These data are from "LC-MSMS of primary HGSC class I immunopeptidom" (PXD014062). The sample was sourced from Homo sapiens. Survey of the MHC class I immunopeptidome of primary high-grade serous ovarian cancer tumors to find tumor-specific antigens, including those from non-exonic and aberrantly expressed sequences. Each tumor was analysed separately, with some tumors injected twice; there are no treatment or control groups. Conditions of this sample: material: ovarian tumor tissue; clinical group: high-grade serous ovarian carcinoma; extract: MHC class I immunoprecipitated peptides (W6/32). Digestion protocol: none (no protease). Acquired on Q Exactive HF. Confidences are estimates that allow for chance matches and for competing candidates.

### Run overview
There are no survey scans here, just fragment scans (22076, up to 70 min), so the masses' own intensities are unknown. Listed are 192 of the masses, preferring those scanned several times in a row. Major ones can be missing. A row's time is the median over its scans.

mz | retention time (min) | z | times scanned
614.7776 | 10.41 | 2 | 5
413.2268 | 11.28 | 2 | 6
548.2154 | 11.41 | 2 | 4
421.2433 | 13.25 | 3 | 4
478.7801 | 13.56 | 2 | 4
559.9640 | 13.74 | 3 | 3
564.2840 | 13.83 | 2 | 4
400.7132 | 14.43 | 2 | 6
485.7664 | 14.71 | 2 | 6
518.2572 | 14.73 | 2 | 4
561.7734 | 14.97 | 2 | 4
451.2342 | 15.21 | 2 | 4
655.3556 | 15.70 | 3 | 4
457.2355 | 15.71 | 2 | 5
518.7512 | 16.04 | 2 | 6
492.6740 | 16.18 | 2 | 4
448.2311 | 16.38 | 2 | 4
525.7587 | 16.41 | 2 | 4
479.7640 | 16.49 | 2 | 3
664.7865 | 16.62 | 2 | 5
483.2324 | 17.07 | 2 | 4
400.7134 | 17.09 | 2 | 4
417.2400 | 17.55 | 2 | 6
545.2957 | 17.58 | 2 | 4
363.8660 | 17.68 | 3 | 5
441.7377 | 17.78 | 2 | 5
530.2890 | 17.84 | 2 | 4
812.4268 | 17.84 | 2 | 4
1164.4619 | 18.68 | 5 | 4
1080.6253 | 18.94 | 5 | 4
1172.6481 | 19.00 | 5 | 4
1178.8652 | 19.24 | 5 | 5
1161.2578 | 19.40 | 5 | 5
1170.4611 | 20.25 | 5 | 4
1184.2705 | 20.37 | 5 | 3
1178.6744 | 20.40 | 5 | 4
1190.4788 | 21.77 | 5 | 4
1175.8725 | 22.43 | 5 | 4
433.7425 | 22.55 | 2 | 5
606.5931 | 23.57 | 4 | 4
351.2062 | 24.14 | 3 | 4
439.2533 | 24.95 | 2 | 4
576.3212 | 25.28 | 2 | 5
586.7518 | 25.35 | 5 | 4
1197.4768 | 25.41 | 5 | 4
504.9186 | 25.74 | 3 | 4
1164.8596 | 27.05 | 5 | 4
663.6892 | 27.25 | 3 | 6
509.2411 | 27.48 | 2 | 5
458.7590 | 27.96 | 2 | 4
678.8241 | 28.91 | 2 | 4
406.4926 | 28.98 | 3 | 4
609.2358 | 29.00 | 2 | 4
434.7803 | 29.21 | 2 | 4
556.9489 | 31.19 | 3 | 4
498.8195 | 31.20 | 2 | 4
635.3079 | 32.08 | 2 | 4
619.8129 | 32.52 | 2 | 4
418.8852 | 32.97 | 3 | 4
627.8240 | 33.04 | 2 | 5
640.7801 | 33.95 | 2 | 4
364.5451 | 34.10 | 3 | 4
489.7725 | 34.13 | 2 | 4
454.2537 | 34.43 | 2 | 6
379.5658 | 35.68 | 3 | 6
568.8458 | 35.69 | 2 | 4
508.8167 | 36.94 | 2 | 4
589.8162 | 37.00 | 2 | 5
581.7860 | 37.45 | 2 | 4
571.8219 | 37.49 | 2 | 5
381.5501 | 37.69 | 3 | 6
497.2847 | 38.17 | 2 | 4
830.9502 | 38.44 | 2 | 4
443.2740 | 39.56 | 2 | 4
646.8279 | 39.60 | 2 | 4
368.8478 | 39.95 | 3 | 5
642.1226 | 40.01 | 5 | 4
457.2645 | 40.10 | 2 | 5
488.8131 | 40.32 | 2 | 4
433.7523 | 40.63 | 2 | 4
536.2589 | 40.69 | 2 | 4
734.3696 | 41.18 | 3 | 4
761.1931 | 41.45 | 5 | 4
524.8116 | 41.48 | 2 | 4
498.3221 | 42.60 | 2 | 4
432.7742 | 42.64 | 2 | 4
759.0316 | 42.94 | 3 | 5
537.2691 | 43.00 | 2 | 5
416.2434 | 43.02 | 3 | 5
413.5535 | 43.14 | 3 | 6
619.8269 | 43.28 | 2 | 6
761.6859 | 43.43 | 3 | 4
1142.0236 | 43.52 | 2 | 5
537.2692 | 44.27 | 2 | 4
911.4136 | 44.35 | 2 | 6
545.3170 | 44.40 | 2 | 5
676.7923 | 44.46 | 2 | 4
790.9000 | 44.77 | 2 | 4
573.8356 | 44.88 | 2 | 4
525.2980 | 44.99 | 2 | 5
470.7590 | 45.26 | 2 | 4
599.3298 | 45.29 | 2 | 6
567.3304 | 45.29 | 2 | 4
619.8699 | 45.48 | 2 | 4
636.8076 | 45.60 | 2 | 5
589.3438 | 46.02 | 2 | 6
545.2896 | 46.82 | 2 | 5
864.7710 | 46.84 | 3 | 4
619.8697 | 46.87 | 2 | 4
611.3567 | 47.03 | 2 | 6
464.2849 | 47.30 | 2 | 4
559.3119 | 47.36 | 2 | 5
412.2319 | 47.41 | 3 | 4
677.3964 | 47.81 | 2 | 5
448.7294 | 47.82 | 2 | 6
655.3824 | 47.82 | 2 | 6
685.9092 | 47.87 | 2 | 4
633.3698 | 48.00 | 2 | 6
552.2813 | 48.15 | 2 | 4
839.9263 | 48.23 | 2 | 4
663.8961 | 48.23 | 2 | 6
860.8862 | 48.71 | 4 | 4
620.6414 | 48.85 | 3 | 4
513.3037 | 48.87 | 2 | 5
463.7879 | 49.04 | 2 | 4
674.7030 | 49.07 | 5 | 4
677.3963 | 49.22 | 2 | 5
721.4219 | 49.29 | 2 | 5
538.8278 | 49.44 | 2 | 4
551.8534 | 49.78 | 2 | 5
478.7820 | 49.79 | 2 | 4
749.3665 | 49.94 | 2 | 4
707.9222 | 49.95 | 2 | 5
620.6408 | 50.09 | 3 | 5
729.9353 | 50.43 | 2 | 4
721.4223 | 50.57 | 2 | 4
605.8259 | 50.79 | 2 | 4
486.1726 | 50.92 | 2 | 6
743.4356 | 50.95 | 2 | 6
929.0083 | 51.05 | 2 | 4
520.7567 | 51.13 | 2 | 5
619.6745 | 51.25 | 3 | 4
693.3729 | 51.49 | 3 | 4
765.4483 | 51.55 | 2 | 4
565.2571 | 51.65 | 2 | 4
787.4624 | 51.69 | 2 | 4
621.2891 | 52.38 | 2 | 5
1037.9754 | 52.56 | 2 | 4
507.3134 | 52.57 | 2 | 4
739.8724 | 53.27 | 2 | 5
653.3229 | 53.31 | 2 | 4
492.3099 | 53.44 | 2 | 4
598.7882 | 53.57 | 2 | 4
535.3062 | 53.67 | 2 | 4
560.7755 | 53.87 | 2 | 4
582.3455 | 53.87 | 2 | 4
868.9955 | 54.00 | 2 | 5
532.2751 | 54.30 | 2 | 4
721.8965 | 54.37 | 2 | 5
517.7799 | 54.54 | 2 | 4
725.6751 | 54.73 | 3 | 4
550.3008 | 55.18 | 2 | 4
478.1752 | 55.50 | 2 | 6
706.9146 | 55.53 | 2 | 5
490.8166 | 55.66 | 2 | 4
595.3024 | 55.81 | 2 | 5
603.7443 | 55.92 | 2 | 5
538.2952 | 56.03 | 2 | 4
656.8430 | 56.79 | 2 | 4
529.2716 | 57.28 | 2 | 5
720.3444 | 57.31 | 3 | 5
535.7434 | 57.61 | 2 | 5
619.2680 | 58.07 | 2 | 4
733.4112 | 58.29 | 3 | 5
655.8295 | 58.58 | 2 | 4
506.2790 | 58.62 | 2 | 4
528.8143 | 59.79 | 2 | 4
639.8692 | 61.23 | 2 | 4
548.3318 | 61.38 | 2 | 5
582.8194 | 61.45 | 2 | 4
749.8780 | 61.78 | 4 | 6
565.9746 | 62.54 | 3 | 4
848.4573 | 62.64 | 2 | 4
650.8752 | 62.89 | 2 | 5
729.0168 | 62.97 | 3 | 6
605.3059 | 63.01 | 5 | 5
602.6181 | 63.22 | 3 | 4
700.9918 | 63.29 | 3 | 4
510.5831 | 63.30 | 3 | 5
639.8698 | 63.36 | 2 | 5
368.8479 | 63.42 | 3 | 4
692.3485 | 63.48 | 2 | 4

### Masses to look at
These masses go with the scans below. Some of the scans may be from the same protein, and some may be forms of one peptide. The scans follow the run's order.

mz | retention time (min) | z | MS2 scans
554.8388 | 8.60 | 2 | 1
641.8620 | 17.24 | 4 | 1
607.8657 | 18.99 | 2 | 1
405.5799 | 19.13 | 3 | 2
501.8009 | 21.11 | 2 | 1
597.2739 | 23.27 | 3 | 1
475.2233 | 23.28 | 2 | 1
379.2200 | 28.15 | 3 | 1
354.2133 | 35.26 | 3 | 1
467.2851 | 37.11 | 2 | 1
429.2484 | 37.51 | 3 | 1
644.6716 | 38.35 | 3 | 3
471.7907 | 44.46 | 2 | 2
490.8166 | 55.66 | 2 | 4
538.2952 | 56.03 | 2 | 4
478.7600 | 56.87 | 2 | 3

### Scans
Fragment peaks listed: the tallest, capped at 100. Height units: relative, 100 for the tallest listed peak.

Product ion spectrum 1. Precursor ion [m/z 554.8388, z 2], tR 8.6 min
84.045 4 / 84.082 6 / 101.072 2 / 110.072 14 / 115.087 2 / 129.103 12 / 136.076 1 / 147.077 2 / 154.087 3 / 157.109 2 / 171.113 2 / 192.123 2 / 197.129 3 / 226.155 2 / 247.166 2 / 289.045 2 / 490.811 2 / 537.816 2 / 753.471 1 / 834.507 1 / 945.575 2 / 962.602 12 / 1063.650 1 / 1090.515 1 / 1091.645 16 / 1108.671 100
What it could be:
1. RQAPKPRKQ, likely, 70%
Assigned peaks: 1108.671 is prec, 962.602 is b8, 84.082 is imm K-NH3, 84.045 is imm Q-NH3, 945.575 is b8-NH3, 147.077 is y1, 101.072 is imm Q, 834.507 is b7, 753.471 is y6

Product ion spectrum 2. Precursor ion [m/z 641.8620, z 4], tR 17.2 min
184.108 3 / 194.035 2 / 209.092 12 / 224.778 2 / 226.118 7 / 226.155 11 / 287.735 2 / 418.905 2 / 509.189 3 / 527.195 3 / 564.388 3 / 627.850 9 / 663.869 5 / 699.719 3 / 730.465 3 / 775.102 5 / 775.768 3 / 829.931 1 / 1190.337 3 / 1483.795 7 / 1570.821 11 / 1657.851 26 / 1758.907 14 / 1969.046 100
What it could be:
1. NKPKKPLTSSSAAPQRPISTQRTA, very likely, 90%
Assigned peaks: 1969.046 is y19, 1657.851 is y16, 1758.907 is y17, 226.155 is internal-KP, 1570.821 is y15, 627.850 is y11²⁺, 1483.795 is y14, 226.118 is b2-NH3, 699.719 is y20³⁺, 564.388 is internal-PKKPL, 418.905 is y11³⁺

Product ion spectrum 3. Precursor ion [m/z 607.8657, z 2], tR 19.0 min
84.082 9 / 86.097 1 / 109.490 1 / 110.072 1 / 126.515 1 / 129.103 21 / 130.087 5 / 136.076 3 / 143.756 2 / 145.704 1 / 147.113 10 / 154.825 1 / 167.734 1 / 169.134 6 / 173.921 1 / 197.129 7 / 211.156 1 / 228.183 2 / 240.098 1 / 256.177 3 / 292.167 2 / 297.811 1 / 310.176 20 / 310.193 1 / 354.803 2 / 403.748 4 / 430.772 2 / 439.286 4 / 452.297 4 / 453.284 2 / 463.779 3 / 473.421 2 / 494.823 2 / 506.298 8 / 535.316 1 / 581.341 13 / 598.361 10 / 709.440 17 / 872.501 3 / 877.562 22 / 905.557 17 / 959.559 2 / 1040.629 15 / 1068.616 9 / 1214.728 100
What it could be:
1. RVPVEKPVYK, near certain, 99%
Assigned peaks: 1214.728 is prec, 877.562 is a8, 129.103 is y1-H2O, 310.176 is y2, 709.440 is b6, 905.557 is b8, 1040.629 is a9, 581.341 is b5, 147.113 is y1, 84.082 is imm K-NH3, 1068.616 is b9, 506.298 is y4, 130.087 is y1-NH3, 452.297 is b4, 403.748 is b7²⁺, 256.177 is b2, 136.076 is imm Y, 959.559 is y8, 453.284 is b8²⁺, 292.167 is y2-H2O, 228.183 is a2

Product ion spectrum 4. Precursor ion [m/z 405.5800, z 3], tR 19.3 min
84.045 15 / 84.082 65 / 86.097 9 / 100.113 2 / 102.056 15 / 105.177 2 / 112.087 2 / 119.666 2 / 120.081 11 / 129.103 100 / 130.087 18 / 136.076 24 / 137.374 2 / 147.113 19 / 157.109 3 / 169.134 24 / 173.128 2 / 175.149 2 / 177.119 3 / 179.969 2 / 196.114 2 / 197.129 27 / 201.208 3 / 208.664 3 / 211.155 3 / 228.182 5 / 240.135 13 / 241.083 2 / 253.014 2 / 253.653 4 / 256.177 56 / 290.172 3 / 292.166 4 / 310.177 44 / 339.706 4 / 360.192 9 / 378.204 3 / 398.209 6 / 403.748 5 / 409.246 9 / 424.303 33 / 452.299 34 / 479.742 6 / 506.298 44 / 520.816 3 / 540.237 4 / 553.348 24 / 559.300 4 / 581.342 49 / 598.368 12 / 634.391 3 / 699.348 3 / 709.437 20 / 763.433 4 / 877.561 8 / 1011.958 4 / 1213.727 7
Same neutral mass as scan 3, in a different charge state and at about the same time. Shared peaks include that scan's b2, b4, b5, b6, b7²⁺, y1, y2 and y4.
What it could be:
1. RVPVEKPVYK, near certain, 99%
Assigned peaks: 129.103 is y1-H2O, 84.082 is imm K-NH3, 256.177 is b2, 581.342 is b5, 506.298 is y4, 310.177 is y2, 452.299 is b4, 424.303 is a4, 197.129 is internal-VP, 136.076 is imm Y, 553.348 is a5, 169.134 is internal-VP-CO, 709.437 is b6, 147.113 is y1, 130.087 is y1-NH3, 102.056 is imm E, 84.045 is imm E-H2O, 409.246 is y3, 360.192 is internal-PVY, 403.748 is b7²⁺, 228.182 is a2, 763.433 is y6, 253.653 is y4²⁺, 292.166 is y2-H2O, 634.391 is y5, 520.816 is y9-H2O²⁺, 177.119 is b3²⁺, 112.087 is imm R-NH3

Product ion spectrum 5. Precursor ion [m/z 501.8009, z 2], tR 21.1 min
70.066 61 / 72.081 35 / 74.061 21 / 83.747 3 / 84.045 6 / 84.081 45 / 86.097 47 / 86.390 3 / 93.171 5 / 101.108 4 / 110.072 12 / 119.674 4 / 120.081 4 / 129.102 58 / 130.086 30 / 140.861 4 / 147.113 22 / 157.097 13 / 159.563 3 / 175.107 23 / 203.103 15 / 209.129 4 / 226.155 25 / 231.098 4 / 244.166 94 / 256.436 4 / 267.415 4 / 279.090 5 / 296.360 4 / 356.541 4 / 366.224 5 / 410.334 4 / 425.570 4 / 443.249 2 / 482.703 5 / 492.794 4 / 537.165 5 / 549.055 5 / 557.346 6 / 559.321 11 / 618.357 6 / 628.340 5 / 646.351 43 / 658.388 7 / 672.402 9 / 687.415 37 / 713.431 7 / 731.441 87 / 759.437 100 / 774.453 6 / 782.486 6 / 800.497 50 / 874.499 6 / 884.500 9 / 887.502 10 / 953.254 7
What it could be:
1. TTISRSIPK, near certain, 99%
Assigned peaks: 759.437 is b7, 244.166 is y2, 731.441 is a7, 70.066 is imm P, 129.102 is y1-H2O, 800.497 is y7, 86.097 is imm L/I, 84.081 is imm K-NH3, 646.351 is b6, 687.415 is y6, 130.086 is y1-NH3, 226.155 is y2-H2O, 175.107 is a2, 147.113 is y1, 74.061 is a1, 203.103 is b2, 559.321 is b5, 618.357 is a6, 782.486 is y7-H2O, 628.340 is b6-H2O, 492.794 is prec-H2O²⁺, 101.108 is imm K

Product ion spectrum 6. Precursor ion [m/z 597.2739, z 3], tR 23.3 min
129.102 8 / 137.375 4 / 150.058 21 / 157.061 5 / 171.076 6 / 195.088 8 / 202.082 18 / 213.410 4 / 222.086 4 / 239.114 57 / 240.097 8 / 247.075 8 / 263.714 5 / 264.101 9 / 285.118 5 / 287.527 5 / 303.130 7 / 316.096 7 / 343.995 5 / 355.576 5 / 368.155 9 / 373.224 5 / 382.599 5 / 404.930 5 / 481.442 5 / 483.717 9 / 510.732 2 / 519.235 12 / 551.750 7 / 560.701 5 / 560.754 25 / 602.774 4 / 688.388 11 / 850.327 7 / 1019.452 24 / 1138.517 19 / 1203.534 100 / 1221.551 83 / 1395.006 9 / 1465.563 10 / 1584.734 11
What it could be:
1. THETGTTHTATTVTSNM, very likely, 90%
Assigned peaks: 1221.551 is b12-H2O, 239.114 is b2, 560.754 is b11-H2O²⁺, 1019.452 is b10-H2O, 150.058 is y1, 1138.517 is b11, 202.082 is internal-SN, 519.235 is b10²⁺, 483.717 is b9²⁺, 368.155 is b3, 264.101 is y2, 247.075 is y2-NH3, 303.130 is internal-TSN, 285.118 is internal-TSN-H2O

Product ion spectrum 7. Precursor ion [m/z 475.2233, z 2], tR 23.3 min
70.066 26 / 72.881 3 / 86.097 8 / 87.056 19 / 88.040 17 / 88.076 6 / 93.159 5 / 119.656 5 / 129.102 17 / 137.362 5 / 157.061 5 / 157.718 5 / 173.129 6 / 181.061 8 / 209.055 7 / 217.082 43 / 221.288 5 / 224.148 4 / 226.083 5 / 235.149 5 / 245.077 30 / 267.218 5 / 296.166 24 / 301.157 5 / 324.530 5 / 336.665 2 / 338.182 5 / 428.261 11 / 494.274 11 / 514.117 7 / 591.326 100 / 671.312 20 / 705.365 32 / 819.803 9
What it could be:
1. DENPGVRY, very likely, 90%
Assigned peaks: 591.326 is y5, 217.082 is a2, 705.365 is y6, 245.077 is b2, 70.066 is imm P, 296.166 is y5²⁺, 87.056 is imm N, 88.040 is a1, 494.274 is y4, 338.182 is y2

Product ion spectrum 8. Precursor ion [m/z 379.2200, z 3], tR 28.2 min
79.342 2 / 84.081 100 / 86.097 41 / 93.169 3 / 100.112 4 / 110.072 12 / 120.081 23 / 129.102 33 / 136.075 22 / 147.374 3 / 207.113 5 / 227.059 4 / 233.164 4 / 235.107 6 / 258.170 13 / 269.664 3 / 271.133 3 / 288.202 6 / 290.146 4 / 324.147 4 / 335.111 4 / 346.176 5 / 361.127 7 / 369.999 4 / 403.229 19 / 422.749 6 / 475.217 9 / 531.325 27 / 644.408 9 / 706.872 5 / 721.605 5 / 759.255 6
What it could be:
1. KYAELKDRL, near certain, 99%
Assigned peaks: 84.081 is imm K-NH3, 86.097 is imm L/I, 531.325 is y4, 136.075 is imm Y, 403.229 is y3, 644.408 is y5, 475.217 is b4-NH3, 288.202 is y2, 422.749 is y7²⁺, 346.176 is b3-NH3

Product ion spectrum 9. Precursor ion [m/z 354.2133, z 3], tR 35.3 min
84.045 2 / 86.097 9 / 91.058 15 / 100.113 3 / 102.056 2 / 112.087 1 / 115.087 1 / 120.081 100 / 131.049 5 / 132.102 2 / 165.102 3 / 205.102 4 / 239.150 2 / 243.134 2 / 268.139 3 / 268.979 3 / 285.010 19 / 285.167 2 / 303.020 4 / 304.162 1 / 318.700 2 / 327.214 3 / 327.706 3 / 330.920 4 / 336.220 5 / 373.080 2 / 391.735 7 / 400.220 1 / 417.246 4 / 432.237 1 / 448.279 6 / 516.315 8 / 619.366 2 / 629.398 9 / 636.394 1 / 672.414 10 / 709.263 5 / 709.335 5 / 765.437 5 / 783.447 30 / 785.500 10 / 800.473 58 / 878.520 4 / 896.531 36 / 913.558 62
What it could be:
1. FQRLVREI, near certain, 99%
Assigned peaks: 120.081 is imm F, 913.558 is y7, 896.531 is y7-NH3, 785.500 is y6, 86.097 is imm L/I, 629.398 is y5, 516.315 is y4, 448.279 is y7-H2O²⁺, 417.246 is y3, 243.134 is y2-H2O, 132.102 is y1, 84.045 is imm E-H2O, 102.056 is imm E, 285.167 is internal-QR, 112.087 is imm R-NH3, 400.220 is y3-NH3, 432.237 is b3

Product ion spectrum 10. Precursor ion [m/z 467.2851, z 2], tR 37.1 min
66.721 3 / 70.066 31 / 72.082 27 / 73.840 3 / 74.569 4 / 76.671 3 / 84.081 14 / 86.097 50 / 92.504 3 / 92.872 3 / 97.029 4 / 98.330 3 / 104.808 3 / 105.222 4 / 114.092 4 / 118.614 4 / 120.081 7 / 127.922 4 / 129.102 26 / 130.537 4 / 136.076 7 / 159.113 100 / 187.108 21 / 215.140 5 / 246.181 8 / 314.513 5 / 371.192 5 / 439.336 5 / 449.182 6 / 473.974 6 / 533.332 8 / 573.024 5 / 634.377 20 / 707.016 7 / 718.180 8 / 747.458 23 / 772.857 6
What it could be:
1. SVLTSSLVK, near certain, 98%
Assigned peaks: 159.113 is a2, 86.097 is imm L/I, 72.082 is imm V, 129.102 is y1-H2O, 747.458 is y7, 187.108 is b2, 634.377 is y6, 84.081 is imm K-NH3, 533.332 is y5, 246.181 is y2, 215.140 is y4-NH3²⁺

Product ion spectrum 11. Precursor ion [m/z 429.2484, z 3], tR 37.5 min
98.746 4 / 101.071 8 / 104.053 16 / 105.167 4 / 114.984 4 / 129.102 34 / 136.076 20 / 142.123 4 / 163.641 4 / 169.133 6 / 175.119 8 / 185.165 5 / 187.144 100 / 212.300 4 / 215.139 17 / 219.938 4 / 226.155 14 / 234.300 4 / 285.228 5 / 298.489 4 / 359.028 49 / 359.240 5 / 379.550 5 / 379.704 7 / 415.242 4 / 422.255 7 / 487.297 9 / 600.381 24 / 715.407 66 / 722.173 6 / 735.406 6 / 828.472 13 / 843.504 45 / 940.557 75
What it could be:
1. TIMPKDIQLAR, near certain, 99%
Assigned peaks: 187.144 is a2, 940.557 is y8, 715.407 is y6, 843.504 is y7, 600.381 is y5, 215.139 is b2, 104.053 is imm M, 226.155 is internal-PK, 487.297 is y4, 101.071 is imm Q, 175.119 is y1, 422.255 is y7²⁺, 359.240 is y3

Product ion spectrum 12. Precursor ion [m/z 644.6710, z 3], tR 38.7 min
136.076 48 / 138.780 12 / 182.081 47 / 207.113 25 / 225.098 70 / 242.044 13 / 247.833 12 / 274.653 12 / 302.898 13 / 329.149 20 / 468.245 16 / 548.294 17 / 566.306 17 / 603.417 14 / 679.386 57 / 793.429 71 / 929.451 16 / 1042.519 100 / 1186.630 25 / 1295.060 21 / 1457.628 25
What it could be:
1. SHNKVLNPPGGKSSISFY, very likely, 90%
Assigned peaks: 1042.519 is y10, 793.429 is b7, 225.098 is b2, 679.386 is b6, 136.076 is imm Y, 182.081 is y1, 329.149 is y2, 566.306 is b5, 548.294 is b5-H2O, 274.653 is b5-H2O²⁺

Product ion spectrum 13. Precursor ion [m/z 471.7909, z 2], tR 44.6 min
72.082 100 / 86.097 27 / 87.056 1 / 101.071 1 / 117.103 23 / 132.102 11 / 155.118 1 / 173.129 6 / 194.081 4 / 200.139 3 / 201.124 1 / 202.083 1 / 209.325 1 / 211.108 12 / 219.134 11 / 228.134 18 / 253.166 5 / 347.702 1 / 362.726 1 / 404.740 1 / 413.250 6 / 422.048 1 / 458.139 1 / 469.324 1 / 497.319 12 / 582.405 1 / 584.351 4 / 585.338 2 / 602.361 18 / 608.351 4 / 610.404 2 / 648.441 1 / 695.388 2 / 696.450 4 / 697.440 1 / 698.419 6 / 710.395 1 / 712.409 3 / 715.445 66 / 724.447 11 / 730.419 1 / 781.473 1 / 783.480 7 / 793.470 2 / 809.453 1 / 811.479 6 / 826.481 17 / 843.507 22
What it could be:
1. VQLRLNSI, near certain, 98%
Assigned peaks: 72.082 is imm V, 715.445 is y6, 86.097 is imm L/I, 843.507 is y7, 228.134 is b2, 602.361 is y5, 826.481 is y7-NH3, 497.319 is b4, 211.108 is b2-NH3, 132.102 is y1, 724.447 is b6, 219.134 is y2, 783.480 is a7, 698.419 is y6-NH3, 413.250 is y7-H2O²⁺, 811.479 is b7, 584.351 is y5-H2O, 696.450 is a6, 200.139 is a2, 585.338 is y5-NH3, 610.404 is b5, 793.470 is b7-H2O, 582.405 is a5, 202.083 is internal-NS, 697.440 is y6-H2O, 201.124 is y2-H2O, 101.071 is imm Q, 362.726 is b6²⁺, 87.056 is imm N, 469.324 is a4

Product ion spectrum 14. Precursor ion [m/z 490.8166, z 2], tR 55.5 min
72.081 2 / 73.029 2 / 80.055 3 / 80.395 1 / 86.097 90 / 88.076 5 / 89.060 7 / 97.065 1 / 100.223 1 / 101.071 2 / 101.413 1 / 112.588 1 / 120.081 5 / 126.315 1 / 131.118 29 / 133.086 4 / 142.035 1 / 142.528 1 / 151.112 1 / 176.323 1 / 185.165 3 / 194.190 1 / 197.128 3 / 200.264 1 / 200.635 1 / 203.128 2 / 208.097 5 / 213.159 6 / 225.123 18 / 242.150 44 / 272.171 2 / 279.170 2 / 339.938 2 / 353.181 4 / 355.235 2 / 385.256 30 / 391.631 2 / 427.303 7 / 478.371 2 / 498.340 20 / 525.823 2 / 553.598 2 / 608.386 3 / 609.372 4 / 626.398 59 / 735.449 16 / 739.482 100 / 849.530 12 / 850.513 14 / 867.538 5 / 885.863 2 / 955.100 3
What it could be:
1. LQLQIPRI, likely, 70%
2. LQLQLPRL, long shot, 25%
Assigned peaks, assuming the first: 739.482 is y6, 86.097 is imm L/I, 626.398 is y5, 242.150 is b2, 385.256 is y3, 498.340 is y4, 225.123 is b2-NH3, 850.513 is y7-NH3, 849.530 is b7, 867.538 is y7, 609.372 is y5-NH3, 355.235 is b3, 101.071 is imm Q

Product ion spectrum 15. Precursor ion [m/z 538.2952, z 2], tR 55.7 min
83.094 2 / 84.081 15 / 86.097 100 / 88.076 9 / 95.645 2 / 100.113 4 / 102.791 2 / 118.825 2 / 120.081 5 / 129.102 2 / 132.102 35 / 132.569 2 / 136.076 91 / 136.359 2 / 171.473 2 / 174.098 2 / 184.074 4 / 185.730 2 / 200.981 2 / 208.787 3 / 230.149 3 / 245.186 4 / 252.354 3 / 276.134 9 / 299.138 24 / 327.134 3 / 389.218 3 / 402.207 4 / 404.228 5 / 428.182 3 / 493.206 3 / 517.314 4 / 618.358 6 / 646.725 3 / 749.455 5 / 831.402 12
What it could be:
1. YYTKGFALL, toss-up, 55%
Assigned peaks: 86.097 is imm L/I, 136.076 is imm Y, 132.102 is y1, 299.138 is a2, 84.081 is imm K-NH3, 831.402 is b7, 276.134 is internal-GFA, 404.228 is internal-KGFA, 749.455 is y7, 120.081 is imm F, 245.186 is y2, 327.134 is b2, 230.149 is internal-TK, 389.218 is internal-GFAL, 428.182 is b3

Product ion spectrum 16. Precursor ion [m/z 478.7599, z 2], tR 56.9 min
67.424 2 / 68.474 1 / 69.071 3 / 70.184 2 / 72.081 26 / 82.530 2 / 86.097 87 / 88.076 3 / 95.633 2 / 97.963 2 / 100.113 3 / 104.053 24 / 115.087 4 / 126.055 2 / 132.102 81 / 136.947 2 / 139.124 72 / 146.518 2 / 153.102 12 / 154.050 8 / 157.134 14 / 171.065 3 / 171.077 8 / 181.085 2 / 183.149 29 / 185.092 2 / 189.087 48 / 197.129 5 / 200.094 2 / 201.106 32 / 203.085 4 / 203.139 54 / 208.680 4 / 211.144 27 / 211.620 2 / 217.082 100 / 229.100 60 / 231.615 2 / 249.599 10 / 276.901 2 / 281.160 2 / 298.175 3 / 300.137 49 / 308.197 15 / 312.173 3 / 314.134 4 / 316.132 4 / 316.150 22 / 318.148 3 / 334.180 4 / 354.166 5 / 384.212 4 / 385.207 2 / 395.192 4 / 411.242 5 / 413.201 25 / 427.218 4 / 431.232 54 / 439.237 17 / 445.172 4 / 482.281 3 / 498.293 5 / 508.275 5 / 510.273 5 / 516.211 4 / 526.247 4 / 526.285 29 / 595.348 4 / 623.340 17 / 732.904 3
What it could be:
1. SEVPLPMAI, near certain, 99%
Assigned peaks: 217.082 is b2, 86.097 is imm L/I, 132.102 is y1, 229.100 is internal-PM, 203.139 is y2, 431.232 is y4, 300.137 is internal-PMA, 189.087 is a2, 201.106 is internal-PM-CO, 183.149 is internal-PL-CO, 526.285 is b5, 211.144 is internal-PL, 72.081 is imm V, 413.201 is b4, 104.053 is imm M, 316.150 is b3, 439.237 is internal-PLPM, 623.340 is b6, 308.197 is internal-PLP, 498.293 is a5, 510.273 is internal-PLPMA, 508.275 is b5-H2O, 197.129 is internal-VP, 334.180 is y3, 395.192 is b4-H2O, 203.085 is internal-MA, 595.348 is a6, 385.207 is a4

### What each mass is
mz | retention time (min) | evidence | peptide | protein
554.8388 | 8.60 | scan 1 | RQAPKPRKQ (uncertain) | DCD, a contaminant, if the peptide is right
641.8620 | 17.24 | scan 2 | NKPKKPLTSSSAAPQRPISTQRTA | MAPRE1
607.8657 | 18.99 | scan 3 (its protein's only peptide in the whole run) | RVPVEKPVYK | TOP1MT (rests on one peptide)
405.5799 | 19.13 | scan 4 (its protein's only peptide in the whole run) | RVPVEKPVYK | TOP1MT (rests on one peptide)
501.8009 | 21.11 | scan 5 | TTISRSIPK | MUC16
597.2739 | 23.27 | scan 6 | THETGTTHTATTVTSNM | HCFC1
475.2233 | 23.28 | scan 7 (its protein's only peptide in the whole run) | DENPGVRY | STXBP3 (rests on one peptide)
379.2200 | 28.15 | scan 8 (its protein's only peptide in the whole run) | KYAELKDRL | LAMB3 (rests on one peptide)
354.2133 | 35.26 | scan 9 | FQRLVREI | H3-3A (or a close relative)
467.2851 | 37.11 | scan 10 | SVLTSSLVK | MUC16
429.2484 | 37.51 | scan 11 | TIMPKDIQLAR | H3-3A (or a close relative)
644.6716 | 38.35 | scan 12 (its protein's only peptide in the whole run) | SHNKVLNPPGGKSSISFY | JPT2 (rests on one peptide)
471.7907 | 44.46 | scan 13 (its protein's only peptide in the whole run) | VQLRLNSI | PPP2R1A (or a close relative) (rests on one peptide)
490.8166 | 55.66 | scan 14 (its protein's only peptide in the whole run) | LQLQIPRI (I or L uncertain) | PSME1 (or a close relative) (rests on one peptide)
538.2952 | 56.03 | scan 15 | YYTKGFALL (uncertain) | PLOD2, if the peptide is right
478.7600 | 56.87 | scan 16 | SEVPLPMAI | MUC16

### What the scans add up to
- Scans 5, 10 and 16: 3 peptides of Mucin-16 (MUC16, Q8WXI7). These scans cover residues 2142-2150, 4777-4785 and 4870-4878 of its 14507 residues.
- Scans 9 and 11: 2 peptides of Histone H3.3 (H3-3A, P84243). These scans cover residues 68-75 and 119-129 of its 136 residues. Each could also come from a close relative.